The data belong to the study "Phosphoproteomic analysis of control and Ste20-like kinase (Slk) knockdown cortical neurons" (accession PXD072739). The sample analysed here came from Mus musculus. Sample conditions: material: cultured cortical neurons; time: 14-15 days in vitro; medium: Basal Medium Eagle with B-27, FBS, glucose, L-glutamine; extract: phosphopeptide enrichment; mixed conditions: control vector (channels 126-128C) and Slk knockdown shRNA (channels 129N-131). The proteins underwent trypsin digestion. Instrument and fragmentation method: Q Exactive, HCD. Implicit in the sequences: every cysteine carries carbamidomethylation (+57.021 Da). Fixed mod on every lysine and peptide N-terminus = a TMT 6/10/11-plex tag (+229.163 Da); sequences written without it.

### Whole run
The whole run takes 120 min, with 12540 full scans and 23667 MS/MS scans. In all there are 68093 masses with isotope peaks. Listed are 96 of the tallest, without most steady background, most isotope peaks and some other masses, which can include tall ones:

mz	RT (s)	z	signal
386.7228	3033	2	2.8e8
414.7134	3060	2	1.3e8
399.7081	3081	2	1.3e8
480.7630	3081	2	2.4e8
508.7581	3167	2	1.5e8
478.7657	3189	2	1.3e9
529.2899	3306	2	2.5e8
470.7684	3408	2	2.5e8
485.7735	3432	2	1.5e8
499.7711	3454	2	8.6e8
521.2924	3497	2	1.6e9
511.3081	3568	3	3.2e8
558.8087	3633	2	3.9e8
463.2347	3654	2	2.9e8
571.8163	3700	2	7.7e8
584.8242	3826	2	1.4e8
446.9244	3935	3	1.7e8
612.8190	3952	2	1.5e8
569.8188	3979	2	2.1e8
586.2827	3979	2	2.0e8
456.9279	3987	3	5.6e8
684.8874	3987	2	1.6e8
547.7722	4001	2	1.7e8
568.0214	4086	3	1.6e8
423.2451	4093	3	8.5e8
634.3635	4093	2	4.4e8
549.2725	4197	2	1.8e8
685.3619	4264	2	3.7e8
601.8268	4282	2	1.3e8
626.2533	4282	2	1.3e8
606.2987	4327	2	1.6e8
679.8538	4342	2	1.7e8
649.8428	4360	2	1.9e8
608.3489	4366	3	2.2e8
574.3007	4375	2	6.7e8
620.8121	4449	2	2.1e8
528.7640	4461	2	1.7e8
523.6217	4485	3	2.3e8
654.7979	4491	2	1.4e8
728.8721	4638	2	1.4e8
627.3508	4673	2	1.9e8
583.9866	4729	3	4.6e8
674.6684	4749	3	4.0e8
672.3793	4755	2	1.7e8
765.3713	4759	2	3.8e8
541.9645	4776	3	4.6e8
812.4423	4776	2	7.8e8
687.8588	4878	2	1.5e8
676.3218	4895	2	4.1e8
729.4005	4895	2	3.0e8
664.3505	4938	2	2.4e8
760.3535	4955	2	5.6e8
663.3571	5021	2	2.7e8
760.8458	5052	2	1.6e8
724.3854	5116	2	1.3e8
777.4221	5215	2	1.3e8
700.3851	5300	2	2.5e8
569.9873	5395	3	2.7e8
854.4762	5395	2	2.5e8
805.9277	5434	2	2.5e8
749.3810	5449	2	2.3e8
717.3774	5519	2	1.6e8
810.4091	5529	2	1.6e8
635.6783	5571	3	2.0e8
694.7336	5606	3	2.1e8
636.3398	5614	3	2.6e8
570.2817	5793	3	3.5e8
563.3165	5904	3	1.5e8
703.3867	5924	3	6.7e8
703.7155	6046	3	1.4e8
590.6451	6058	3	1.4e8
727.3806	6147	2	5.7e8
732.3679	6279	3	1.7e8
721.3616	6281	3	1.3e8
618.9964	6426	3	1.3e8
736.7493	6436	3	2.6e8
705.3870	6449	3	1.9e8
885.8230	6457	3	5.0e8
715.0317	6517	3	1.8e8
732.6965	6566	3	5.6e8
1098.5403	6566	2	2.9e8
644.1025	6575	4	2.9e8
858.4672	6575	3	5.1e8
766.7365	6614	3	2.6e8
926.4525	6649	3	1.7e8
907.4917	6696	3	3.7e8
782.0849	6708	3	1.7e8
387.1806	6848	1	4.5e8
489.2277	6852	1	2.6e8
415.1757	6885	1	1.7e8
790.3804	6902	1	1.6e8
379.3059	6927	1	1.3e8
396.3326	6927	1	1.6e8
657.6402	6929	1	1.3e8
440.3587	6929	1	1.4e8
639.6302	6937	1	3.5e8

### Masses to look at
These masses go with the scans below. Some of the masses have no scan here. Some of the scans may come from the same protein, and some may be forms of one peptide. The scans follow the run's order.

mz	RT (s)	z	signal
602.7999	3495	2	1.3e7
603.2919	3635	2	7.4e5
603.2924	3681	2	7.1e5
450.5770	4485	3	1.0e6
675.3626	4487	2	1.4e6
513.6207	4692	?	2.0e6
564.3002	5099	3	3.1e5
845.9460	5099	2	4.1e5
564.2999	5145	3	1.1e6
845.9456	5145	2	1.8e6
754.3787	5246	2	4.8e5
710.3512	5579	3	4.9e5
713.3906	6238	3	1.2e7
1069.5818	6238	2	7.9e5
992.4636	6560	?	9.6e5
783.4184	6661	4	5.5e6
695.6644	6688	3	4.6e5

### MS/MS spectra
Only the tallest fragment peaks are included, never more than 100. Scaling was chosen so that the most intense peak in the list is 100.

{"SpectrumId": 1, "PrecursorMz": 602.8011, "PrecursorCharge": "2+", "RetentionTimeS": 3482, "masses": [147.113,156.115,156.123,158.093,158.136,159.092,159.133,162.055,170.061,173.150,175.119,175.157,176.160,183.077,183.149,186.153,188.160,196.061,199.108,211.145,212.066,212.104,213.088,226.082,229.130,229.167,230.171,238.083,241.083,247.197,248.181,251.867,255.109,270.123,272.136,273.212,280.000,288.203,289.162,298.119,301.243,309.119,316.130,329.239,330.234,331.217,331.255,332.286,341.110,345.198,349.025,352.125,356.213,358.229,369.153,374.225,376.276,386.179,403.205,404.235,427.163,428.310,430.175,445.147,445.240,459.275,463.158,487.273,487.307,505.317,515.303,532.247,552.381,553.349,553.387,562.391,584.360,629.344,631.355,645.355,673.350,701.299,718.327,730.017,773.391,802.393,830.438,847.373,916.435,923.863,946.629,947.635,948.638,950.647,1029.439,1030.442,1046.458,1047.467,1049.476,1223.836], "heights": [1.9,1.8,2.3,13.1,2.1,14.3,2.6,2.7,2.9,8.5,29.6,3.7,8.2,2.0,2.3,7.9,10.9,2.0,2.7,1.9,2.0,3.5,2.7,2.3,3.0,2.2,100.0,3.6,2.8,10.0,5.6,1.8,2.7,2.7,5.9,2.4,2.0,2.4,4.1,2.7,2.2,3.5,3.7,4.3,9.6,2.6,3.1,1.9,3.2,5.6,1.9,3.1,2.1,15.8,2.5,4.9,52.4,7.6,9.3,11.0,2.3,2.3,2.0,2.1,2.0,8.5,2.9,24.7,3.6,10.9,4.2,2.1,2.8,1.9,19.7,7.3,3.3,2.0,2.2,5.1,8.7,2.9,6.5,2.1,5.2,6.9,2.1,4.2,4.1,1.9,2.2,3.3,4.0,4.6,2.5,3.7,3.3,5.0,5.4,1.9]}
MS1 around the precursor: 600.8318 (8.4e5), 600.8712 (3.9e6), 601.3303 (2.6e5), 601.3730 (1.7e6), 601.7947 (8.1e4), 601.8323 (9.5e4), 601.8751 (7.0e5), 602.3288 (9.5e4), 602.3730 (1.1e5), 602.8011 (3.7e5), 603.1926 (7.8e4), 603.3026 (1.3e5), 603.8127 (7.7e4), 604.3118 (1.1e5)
Explained peaks: 230.171 (whole tag); 175.119 (y1); 487.273 (b2); 358.229 (b1); 159.092 (imm. W); 158.093 (y1-NH3); 330.234 (a1); 403.205 (y3); 673.350 (b3); 459.275 (a2); 386.179 (y3-NH3); 802.393 (b4); 718.327 (y5); 272.136 (y2-NH3); 645.355 (a3); 847.373 (y6); 916.435 (b5); 289.162 (y2); 701.299 (y5-NH3); 532.247 (y4); 430.175 (internal WEN)
Suggested sequence: QEWENNR - 99%
From: Carboxypeptidase D (Cpd, O89001)

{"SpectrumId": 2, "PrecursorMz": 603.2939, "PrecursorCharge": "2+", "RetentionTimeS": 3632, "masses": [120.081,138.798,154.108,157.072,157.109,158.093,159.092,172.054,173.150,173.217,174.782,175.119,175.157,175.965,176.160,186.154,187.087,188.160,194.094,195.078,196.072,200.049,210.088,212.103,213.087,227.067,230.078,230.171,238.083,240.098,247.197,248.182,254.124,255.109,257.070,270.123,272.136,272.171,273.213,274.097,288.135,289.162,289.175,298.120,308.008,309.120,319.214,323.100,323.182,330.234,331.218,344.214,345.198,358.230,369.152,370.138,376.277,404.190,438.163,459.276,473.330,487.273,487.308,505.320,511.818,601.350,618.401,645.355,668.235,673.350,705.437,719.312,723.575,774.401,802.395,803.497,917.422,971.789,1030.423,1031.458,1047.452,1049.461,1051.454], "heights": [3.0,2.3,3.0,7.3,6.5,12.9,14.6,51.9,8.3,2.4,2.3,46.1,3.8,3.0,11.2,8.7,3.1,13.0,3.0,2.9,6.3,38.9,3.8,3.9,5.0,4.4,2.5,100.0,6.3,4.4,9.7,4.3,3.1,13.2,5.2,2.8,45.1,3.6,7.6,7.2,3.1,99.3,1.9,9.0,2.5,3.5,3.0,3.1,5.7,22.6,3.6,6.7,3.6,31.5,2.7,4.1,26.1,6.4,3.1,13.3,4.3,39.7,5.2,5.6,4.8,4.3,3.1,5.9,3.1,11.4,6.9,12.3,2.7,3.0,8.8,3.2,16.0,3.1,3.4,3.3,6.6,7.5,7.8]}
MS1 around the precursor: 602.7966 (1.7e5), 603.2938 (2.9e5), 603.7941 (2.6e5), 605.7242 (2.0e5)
Compared with scan 1, the neutral mass is about 0.99 Da heavier. Recurring here: that scan's b1, b2, b3, b4, y1 and y2. Moved by the same mass: that scan's b5 to 917.422, y3 to 404.190, y5 to 719.312.
Explained peaks: 230.171 (whole tag); 289.162 (y2); 175.119 (y1); 272.136 (y2-NH3); 487.273 (b2); 358.230 (b1); 330.234 (a1); 917.422 (b5); 159.092 (imm. W); 459.276 (a2); 158.093 (y1-NH3); 719.312 (y5); 673.350 (b3); 802.395 (b4); 157.109 (y1-H2O); 404.190 (y3); 645.355 (a3); 1031.458 (b6); 774.401 (a4); 230.078 (internal N(deam)N)
Suggested sequence: QEWEN(deam)NR - 99%
From: Carboxypeptidase D (Cpd, O89001)

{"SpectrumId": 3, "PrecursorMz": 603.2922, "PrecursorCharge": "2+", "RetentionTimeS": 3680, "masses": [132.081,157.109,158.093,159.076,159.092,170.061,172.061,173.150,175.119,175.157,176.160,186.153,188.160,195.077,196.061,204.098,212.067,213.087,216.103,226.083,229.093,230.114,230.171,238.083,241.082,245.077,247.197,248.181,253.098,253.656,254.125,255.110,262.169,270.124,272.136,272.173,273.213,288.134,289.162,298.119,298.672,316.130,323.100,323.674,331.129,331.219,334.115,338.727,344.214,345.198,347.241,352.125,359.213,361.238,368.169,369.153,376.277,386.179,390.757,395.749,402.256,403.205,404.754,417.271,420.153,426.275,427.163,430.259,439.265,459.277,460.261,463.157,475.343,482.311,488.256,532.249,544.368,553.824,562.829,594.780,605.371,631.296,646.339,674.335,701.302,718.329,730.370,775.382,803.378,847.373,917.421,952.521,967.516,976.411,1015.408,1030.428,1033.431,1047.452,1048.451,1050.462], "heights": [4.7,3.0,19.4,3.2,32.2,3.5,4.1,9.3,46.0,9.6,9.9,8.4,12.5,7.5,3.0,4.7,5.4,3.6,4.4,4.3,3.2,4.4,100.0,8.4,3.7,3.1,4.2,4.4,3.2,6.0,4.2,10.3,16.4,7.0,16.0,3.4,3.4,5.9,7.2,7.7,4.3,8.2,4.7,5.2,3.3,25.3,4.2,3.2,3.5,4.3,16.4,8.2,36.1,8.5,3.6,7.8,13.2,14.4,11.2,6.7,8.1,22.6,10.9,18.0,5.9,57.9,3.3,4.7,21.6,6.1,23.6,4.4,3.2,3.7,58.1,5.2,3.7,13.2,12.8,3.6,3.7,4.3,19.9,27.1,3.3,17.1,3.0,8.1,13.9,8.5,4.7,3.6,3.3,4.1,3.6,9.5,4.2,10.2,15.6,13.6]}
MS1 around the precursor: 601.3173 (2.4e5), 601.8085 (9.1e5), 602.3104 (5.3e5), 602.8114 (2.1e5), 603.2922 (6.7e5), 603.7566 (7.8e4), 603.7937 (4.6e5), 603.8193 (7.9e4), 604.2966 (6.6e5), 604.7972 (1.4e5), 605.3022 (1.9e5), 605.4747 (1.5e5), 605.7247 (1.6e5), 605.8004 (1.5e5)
The same precursor as scan 2. A modification may sit on another residue here, which would move the fragments between the two sites. Shared peaks include that scan's b5, y1 and y2.
Explained peaks: 230.171 (whole tag); 488.256 (b2); 175.119 (y1); 359.213 (b1); 159.092 (imm. W); 674.335 (b3); 331.219 (a1); 460.261 (a2); 403.205 (y3); 646.339 (a3); 158.093 (y1-NH3); 718.329 (y5); 272.136 (y2-NH3); 386.179 (y3-NH3); 803.378 (b4); 847.373 (y6); 775.382 (a4); 289.162 (y2); 532.249 (y4); 917.421 (b5); 594.780 (prec-NH3^2); 701.302 (y5-NH3); 157.109 (y1-H2O)
Suggested sequence: Q(deam)EWENNR - 99%
From: Carboxypeptidase D (Cpd, O89001)

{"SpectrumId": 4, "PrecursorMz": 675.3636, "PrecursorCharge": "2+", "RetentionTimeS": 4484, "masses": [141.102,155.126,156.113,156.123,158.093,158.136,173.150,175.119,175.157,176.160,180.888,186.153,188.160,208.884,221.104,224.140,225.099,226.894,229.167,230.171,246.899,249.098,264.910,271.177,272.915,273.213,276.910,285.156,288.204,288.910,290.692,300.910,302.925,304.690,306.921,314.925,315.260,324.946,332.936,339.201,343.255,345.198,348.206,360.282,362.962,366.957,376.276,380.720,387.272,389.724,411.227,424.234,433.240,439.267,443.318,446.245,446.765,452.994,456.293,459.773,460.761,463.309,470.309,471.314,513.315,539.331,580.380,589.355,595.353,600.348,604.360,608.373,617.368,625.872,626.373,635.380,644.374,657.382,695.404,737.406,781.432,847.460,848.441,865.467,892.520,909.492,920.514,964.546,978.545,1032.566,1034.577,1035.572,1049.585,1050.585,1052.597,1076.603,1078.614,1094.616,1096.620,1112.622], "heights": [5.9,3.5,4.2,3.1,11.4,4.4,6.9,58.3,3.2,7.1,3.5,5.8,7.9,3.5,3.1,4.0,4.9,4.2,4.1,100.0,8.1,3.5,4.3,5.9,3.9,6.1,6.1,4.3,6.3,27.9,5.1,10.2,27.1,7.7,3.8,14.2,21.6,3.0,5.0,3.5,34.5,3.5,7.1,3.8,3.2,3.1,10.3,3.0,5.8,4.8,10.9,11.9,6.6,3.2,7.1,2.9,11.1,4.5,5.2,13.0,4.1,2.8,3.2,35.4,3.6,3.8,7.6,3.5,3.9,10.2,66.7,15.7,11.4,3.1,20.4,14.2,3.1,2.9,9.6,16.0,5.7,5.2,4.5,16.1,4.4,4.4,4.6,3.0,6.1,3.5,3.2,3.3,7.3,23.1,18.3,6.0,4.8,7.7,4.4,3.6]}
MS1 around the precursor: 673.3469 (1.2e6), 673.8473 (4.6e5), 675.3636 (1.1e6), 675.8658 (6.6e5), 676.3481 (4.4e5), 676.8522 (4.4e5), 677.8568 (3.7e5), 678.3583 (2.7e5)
Explained peaks: 230.171 (whole tag); 175.119 (y1); 471.314 (b2); 343.255 (b1); 315.260 (a1); 626.373 (prec-H3PO4^2); 865.467 (b6-H3PO4); 608.373 (b3); 158.093 (y1-NH3); 695.404 (b4); 580.380 (a3); 443.318 (a2); 348.206 (b4^2); 433.240 (b6-H3PO4^2); 288.204 (y2); 271.177 (y2-NH3); 387.272 (y3); 781.432 (y7-H3PO4); 456.293 (y4-H3PO4); 389.724 (b5-H2O^2); 909.492 (y8-H3PO4); 339.201 (b4-H2O^2); 644.374 (y6-H3PO4); 964.546 (b7-H3PO4)
Suggested sequence: LQHSTS(ph)VLR - 85%; alternatively LQHST(ph)SVLR - 10%
Localization is not certain.
From: IQ motif and SEC7 domain-containing protein 1 (Iqsec1, Q8R0S2)

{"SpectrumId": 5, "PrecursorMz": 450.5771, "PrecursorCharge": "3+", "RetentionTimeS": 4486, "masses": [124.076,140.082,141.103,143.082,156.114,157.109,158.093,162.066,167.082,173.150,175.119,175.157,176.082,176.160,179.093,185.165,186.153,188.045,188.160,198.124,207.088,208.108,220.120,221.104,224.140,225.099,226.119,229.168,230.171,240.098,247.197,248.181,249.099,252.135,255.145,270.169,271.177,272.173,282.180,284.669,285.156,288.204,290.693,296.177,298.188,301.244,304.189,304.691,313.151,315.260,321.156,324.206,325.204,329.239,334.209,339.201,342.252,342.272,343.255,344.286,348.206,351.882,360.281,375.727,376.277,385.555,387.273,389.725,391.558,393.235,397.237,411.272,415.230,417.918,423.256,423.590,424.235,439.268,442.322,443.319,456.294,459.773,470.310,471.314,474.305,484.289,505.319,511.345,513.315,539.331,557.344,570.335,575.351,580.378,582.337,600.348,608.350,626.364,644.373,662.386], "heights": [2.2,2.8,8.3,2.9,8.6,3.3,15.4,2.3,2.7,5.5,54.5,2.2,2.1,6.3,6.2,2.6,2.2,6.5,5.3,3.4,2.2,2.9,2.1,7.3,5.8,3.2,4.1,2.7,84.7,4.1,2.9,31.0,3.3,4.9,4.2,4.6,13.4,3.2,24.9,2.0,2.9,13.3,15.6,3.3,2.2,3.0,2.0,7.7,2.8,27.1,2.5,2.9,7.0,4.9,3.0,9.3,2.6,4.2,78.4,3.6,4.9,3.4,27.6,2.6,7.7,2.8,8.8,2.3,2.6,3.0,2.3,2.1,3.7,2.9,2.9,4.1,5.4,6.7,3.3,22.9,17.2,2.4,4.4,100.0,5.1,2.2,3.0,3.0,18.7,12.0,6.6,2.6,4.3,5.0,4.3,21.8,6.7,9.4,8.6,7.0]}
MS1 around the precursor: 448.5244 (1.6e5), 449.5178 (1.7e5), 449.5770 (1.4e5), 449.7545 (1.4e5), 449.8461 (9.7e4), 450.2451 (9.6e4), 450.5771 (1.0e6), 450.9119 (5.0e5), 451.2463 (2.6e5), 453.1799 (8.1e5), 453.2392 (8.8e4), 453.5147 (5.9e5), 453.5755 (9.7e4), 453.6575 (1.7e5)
Same neutral mass as scan 4, in a different charge state and at about the same time. A modification may sit on another residue here, which would move the fragments between the two sites. Recurring here: scan 4's b1, b2, y1, y2 and y3.
Explained peaks: 471.314 (b2); 230.171 (whole tag); 343.255 (b1); 175.119 (y1); 315.260 (a1); 443.319 (a2); 456.294 (y4-H2O); 158.093 (y1-NH3); 271.177 (y2-NH3); 288.204 (y2); 339.201 (b4-H3PO4^2); 387.273 (y3); 644.373 (y6-H3PO4); 304.691 (b3^2); 557.344 (y5-H2O); 474.305 (y4); 580.378 (a3); 575.351 (y5); 296.177 (b3-NH3^2); 157.109 (y1-H2O); 417.918 (prec-H3PO4^3); 389.725 (b5-H3PO4^2)
Suggested sequence: LQHS(ph)TSVLR - 90%; alternatively LQHST(ph)SVLR - 5%
Localization is not certain.
From: IQ motif and SEC7 domain-containing protein 1 (Iqsec1, Q8R0S2)

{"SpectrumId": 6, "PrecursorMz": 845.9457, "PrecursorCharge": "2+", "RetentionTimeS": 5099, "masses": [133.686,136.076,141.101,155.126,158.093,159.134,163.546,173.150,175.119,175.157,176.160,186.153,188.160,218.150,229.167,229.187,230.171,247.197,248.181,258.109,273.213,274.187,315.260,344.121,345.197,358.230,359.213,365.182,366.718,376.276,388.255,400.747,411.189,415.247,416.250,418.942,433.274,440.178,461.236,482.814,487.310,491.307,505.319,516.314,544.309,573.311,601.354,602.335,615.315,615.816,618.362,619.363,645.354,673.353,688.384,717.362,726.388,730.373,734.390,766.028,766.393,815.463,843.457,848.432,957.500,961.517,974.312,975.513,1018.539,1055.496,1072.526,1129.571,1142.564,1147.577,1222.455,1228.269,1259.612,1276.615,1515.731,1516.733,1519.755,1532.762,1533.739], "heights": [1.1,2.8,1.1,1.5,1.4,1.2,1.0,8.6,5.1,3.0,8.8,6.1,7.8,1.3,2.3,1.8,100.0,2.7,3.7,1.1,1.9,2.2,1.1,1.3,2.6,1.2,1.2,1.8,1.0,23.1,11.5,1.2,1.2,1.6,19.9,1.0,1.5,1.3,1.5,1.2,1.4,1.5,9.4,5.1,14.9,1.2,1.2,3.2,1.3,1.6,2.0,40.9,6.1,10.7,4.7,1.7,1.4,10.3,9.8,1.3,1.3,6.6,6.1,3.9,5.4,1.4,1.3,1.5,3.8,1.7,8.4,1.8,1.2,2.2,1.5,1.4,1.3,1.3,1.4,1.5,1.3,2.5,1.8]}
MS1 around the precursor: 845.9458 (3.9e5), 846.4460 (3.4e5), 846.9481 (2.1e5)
Explained peaks: 230.171 (whole tag); 619.363 (y3); 376.276 (y1); 416.250 (b1); 544.309 (b2); 388.255 (a1); 673.353 (b3); 730.373 (b4); 734.390 (y4); 505.319 (y2); 1072.526 (b7); 815.463 (a5); 843.457 (b5); 645.354 (a3); 957.500 (b6); 516.314 (a2); 848.432 (y5); 1018.539 (y7); 602.335 (y3-NH3); 1147.577 (y8); 1129.571 (y8-H2O); 717.362 (y4-NH3); 1055.496 (b7-NH3); 961.517 (y6); 487.310 (y2-H2O); 344.121 (internal NDN); 601.354 (y3-H2O); 258.109 (internal QE)
Suggested sequence: WQEGLNDNEK - 99%
From: Transcriptional regulator ATRX (Atrx, Q61687)

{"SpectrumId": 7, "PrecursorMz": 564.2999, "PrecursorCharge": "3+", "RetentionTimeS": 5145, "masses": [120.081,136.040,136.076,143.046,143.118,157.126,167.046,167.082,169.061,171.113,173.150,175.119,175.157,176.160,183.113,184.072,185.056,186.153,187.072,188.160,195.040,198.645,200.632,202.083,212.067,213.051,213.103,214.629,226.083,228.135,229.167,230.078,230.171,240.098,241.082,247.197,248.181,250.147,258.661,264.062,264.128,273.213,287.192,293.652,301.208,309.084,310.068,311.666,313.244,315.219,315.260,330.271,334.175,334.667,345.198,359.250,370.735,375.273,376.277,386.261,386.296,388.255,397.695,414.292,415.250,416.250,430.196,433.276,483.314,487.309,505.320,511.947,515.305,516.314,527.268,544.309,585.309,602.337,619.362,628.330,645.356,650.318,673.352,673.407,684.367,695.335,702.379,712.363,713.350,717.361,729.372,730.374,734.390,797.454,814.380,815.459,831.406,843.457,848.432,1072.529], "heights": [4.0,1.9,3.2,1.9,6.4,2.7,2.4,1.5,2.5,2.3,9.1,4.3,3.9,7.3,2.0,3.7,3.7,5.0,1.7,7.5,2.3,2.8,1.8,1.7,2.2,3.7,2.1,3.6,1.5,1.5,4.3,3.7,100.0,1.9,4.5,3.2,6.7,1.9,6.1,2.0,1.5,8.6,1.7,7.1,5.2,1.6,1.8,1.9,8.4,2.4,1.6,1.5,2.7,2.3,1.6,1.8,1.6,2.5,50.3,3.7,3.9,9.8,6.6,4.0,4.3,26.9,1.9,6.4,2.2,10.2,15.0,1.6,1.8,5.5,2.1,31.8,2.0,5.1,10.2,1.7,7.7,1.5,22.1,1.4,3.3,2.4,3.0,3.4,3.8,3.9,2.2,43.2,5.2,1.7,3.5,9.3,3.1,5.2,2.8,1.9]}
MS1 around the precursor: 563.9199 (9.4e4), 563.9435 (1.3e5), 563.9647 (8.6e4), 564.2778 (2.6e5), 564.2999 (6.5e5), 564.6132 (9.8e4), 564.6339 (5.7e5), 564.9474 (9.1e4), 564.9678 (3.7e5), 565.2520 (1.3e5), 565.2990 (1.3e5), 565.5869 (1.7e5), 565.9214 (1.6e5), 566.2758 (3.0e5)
The same neutral mass as scan 6, at another charge. Recurring here: that scan's b4, b5, b7, y1, y2, y3, y4 and y5.
Explained peaks: 230.171 (whole tag); 376.277 (y1); 730.374 (b4); 544.309 (b2); 416.250 (b1); 673.352 (b3); 505.320 (y2); 487.309 (y2-H2O); 619.362 (y3); 388.255 (a1); 815.459 (a5); 645.356 (a3); 143.118 (internal GL-CO); 516.314 (a2); 734.390 (y4); 843.457 (b5); 602.337 (y3-NH3); 717.361 (y4-NH3); 713.350 (b4-NH3); 230.078 (internal ND); 712.363 (b4-H2O); 831.406 (y5-NH3); 702.379 (a4); 848.432 (y5); 169.061 (internal EG-H2O); 171.113 (internal GL); 1072.529 (b7); 359.250 (y1-NH3); 187.072 (internal EG); 202.083 (internal ND-CO); 228.135 (internal LN)
Suggested sequence: WQEGLNDNEK - 99%
From: Transcriptional regulator ATRX (Atrx, Q61687)

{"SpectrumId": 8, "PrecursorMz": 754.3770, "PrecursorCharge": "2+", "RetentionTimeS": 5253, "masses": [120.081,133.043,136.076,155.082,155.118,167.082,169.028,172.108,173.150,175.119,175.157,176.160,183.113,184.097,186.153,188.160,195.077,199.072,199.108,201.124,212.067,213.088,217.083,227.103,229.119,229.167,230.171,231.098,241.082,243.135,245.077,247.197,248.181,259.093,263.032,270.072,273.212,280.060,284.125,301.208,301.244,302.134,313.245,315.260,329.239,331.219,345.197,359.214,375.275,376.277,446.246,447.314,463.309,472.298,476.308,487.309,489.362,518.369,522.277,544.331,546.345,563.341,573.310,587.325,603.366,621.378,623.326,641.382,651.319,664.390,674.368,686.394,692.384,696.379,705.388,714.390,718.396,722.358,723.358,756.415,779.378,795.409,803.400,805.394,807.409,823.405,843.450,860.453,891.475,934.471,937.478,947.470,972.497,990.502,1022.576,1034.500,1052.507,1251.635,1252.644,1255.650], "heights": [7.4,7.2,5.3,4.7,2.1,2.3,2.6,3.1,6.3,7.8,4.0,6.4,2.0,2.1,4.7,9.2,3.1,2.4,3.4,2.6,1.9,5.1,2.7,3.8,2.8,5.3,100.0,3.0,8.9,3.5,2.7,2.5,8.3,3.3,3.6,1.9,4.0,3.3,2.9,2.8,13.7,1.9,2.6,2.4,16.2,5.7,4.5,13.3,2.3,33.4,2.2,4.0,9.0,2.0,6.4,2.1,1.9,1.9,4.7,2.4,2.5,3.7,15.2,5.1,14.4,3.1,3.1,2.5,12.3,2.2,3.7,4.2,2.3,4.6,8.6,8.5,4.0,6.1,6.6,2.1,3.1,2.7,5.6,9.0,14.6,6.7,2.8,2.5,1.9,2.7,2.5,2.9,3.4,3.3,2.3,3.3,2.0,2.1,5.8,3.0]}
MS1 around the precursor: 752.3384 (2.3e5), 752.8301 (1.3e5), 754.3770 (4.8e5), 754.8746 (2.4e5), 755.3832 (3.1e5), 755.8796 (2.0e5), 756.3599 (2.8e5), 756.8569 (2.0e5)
Explained peaks: 230.171 (whole tag); 376.277 (y1); 329.239 (b1); 807.409 (b5); 603.366 (y4-H3PO4); 301.244 (a1); 463.309 (y2); 705.388 (prec-H3PO4^2); 120.081 (imm. F); 476.308 (b2); 718.396 (y5-H3PO4); 563.341 (b3); 674.368 (b4-H2O); 1034.500 (b8-H3PO4); 947.470 (b7-H3PO4); 934.471 (y7-H3PO4); 546.345 (y3-H3PO4); 692.384 (b4); 664.390 (a4)
Suggested sequence: VFSEDGT(ph)SK - 98%
From: Growth factor receptor-bound protein 10 (Grb10, Q60760)

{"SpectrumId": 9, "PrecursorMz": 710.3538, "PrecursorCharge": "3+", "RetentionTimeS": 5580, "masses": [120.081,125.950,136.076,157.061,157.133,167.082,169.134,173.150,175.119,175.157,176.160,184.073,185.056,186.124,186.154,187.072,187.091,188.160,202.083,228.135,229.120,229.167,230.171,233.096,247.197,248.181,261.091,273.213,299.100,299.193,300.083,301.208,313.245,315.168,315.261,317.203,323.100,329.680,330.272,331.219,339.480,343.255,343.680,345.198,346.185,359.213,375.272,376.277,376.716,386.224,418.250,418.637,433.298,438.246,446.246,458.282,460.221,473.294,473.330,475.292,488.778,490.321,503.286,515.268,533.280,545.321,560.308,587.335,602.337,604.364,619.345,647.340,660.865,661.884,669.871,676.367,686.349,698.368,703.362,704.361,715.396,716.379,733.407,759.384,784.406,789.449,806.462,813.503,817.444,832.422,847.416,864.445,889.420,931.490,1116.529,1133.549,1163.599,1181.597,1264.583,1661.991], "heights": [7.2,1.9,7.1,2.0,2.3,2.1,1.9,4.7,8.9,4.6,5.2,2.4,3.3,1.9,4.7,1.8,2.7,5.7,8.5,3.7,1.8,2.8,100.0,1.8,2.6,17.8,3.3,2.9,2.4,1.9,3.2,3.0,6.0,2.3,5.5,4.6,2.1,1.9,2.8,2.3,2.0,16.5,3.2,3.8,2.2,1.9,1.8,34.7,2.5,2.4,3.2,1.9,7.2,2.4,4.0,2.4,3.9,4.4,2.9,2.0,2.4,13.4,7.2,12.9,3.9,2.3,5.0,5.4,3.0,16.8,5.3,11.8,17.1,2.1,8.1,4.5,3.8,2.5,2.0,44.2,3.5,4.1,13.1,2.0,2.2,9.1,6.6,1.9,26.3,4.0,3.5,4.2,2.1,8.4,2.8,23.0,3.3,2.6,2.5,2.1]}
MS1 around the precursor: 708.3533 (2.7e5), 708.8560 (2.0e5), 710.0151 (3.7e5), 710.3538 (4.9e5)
Explained peaks: 230.171 (whole tag); 704.361 (b5); 376.277 (y1); 817.444 (b6); 1133.549 (b9); 604.364 (y3); 343.255 (b1); 490.321 (y2); 733.407 (y4); 647.340 (b4); 789.449 (a6); 202.083 (internal GSG); 931.490 (b7); 503.286 (b2); 315.261 (a1); 587.335 (y3-NH3); 619.345 (a4); 560.308 (b3); 676.367 (a5); 473.294 (y2-NH3); 864.445 (y5); 716.379 (y4-NH3); 686.349 (b5-H2O); 715.396 (y4-H2O); 847.416 (y5-NH3); 1116.529 (b9-NH3); 1264.583 (b10); 184.073 (internal GSG-H2O); 315.168 (internal LNS); 475.292 (a2)
Suggested sequence: ICGSGLNSDMMENNK picked at isotope +1 - 90%
From: Transcriptional regulator ATRX (Atrx, Q61687)

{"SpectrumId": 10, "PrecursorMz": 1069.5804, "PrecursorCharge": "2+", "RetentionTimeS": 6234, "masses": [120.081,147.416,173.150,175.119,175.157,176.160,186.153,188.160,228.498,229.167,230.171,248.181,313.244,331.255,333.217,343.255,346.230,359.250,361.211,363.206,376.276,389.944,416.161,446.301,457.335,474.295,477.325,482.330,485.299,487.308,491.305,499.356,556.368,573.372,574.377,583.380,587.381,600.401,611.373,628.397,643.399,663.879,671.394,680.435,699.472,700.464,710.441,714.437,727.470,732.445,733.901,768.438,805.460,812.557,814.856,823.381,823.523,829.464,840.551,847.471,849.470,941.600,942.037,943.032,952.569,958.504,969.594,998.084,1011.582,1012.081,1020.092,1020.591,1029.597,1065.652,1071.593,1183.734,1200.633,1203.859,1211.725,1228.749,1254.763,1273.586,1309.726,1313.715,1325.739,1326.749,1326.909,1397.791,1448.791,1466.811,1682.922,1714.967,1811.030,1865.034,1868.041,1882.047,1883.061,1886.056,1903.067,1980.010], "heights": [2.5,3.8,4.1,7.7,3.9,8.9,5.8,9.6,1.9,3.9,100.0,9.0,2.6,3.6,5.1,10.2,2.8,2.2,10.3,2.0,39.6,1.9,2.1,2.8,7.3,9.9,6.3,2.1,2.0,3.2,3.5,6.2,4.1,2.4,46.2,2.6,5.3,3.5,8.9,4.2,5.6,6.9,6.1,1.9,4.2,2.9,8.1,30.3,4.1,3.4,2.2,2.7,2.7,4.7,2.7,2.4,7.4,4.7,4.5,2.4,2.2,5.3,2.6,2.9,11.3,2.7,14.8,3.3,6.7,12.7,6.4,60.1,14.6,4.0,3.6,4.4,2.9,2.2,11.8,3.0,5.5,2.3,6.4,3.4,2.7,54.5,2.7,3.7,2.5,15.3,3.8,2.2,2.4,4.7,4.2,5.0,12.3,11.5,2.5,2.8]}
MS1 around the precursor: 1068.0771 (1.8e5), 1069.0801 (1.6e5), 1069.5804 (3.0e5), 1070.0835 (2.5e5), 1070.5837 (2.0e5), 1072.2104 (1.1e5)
Explained peaks: 230.171 (whole tag); 1020.591 (prec-H3PO4^2); 1326.749 (b9); 574.377 (y3); 376.276 (y1); 714.437 (y5-H3PO4); 1466.811 (b11-H3PO4); 969.594 (b6); 1211.725 (b8); 952.569 (b6-NH3); 343.255 (b1); 611.373 (b3-NH3); 710.441 (b4-NH3); 823.523 (b5-NH3); 663.879 (b9^2); 1309.726 (b9-NH3); 477.325 (y2); 499.356 (b2); 643.399 (y4-H3PO4); 941.600 (a6); 812.557 (a5); 829.464 (y6-H3PO4); 840.551 (b5); 1183.734 (a8); 699.472 (a4); 628.397 (b3); 556.368 (y3-H2O); 727.470 (b4); 1065.652 (b7-NH3); 1397.791 (b10); 1071.593 (y8-H3PO4); 600.401 (a3); 1313.715 (y10-H3PO4); 1200.633 (y9-H3PO4); 958.504 (y7-H3PO4); 849.470 (y13-H3PO4^2); 359.250 (y1-NH3); 733.901 (b11-H3PO4^2); 482.330 (b2-NH3)
Suggested sequence: LREVIEIEDAS(ph)PTK - 99%
From: Transcriptional regulator ATRX (Atrx, Q61687)

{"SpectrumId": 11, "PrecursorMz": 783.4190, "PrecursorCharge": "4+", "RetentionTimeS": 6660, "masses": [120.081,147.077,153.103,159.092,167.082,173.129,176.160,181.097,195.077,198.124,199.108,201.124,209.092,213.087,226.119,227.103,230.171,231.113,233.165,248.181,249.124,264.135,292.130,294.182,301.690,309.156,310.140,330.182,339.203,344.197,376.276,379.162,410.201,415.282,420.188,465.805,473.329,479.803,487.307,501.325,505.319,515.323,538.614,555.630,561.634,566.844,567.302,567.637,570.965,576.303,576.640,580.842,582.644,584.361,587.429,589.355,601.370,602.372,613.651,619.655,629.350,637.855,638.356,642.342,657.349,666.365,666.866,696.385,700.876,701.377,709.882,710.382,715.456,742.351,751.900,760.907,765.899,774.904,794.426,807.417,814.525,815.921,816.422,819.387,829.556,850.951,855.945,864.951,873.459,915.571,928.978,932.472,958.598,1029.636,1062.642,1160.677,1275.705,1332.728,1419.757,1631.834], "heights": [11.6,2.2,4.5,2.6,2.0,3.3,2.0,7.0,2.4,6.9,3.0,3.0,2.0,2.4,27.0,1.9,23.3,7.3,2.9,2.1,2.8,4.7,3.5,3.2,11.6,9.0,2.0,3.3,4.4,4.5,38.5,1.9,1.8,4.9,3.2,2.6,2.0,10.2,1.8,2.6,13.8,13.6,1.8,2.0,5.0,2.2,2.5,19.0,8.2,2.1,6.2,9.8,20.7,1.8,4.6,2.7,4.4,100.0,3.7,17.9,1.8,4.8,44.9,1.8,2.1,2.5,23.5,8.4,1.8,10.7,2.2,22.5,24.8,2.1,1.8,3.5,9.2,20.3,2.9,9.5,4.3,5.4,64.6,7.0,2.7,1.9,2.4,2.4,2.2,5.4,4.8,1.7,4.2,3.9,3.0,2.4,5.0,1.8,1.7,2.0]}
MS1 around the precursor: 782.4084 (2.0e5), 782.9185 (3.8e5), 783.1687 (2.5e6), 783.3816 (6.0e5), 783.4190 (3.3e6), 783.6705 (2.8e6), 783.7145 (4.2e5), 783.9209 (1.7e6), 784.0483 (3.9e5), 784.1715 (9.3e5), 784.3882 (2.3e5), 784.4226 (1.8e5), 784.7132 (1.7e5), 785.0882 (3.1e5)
Explained peaks: nothing assigned
Suggested sequence: no reliable match

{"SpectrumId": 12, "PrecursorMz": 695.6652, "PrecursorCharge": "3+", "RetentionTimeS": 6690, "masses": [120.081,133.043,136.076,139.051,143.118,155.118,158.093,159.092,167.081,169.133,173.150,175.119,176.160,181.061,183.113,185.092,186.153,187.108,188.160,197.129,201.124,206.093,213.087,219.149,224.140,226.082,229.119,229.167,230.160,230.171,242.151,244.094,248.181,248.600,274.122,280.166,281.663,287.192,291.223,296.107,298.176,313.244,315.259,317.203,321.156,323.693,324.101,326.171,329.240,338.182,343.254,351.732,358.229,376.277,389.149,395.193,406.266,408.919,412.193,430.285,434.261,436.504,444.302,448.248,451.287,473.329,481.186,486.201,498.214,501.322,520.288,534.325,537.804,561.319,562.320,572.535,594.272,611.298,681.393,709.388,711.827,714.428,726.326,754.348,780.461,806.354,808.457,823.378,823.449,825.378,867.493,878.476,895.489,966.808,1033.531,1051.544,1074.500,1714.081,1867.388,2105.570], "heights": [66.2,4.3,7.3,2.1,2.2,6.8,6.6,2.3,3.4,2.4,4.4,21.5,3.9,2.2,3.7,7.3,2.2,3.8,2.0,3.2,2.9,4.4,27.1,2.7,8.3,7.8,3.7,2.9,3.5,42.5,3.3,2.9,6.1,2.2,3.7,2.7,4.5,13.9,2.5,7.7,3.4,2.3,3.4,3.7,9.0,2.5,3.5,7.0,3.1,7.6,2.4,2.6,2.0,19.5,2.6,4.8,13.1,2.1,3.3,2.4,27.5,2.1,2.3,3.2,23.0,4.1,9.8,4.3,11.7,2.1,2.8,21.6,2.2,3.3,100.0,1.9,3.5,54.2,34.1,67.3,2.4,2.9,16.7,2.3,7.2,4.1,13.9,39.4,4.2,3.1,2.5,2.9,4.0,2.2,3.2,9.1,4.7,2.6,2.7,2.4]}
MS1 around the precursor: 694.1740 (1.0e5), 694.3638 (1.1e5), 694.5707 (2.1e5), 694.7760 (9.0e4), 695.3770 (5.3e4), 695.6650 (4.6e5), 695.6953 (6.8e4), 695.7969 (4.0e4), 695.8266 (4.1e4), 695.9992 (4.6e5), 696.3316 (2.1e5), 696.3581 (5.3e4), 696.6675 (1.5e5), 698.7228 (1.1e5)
Explained peaks: 562.320 (b3); 709.388 (b4); 120.081 (imm. F); 611.298 (y4); 230.171 (whole tag); 823.378 (y6); 681.393 (a4); 434.261 (b2); 213.087 (internal PD); 534.325 (a3); 175.119 (y1); 726.326 (y5); 808.457 (b5); 287.192 (b1); 406.266 (a2); 498.214 (y3); 481.186 (y3-NH3); 1051.544 (b8-H3PO4); 321.156 (y2-NH3); 296.107 (internal CY-CO); 338.182 (y2); 136.076 (imm. Y); 185.092 (internal PD-CO); 780.461 (a5); 326.171 (internal LPD); 158.093 (y1-NH3); 486.201 (internal PDIC); 133.043 (imm. C(cam)); 806.354 (y6-NH3); 895.489 (b6); 187.108 (internal VS); 183.113 (internal SL-H2O); 274.122 (internal IC); 229.119 (internal DI); 324.101 (internal CY); 594.272 (y4-NH3); 298.176 (internal SLP); 412.193 (y6^2); 201.124 (internal SL); 280.166 (internal SLP-H2O); 389.149 (internal DIC); 867.493 (a6)
Suggested sequence: GFQFVSS(ph)SLPDICYR - 60%; alternatively GFQFVSSS(ph)LPDICYR - 35%
Localization is not certain.
From: CCHC-type zinc finger nucleic acid binding protein (Cnbp, P53996)

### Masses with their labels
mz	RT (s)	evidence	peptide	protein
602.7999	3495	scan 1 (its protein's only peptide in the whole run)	QEWENNR	Cpd (rests on one peptide)
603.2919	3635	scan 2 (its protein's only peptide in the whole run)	QEWEN(deam)NR	Cpd (rests on one peptide)
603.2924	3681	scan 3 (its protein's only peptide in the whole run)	Q(deam)EWENNR	Cpd (rests on one peptide)
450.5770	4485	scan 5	LQHS(ph)TSVLR (site uncertain)	Iqsec1
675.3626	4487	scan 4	LQHSTS(ph)VLR (site uncertain)	Iqsec1
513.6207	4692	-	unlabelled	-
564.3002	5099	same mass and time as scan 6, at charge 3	WQEGLNDNEK	Atrx
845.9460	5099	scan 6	WQEGLNDNEK	Atrx
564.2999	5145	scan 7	WQEGLNDNEK	Atrx
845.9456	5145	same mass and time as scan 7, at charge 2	WQEGLNDNEK	Atrx
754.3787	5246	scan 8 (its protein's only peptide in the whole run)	VFSEDGT(ph)SK	Grb10 (rests on one peptide)
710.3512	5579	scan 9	ICGSGLNSDMMENNK picked at isotope +1	Atrx
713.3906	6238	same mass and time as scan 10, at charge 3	LREVIEIEDAS(ph)PTK	Atrx
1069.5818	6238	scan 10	LREVIEIEDAS(ph)PTK	Atrx
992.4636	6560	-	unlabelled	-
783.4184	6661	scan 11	unlabelled	-
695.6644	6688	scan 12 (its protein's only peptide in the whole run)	GFQFVSS(ph)SLPDICYR (site uncertain)	Cnbp (rests on one peptide)

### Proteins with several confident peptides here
- Scans 6, 7, 9 and 10: 3 peptides of Transcriptional regulator ATRX (Atrx, Q61687). These scans cover residues 47-61, 1502-1515 and 1626-1635 of its 2476 residues.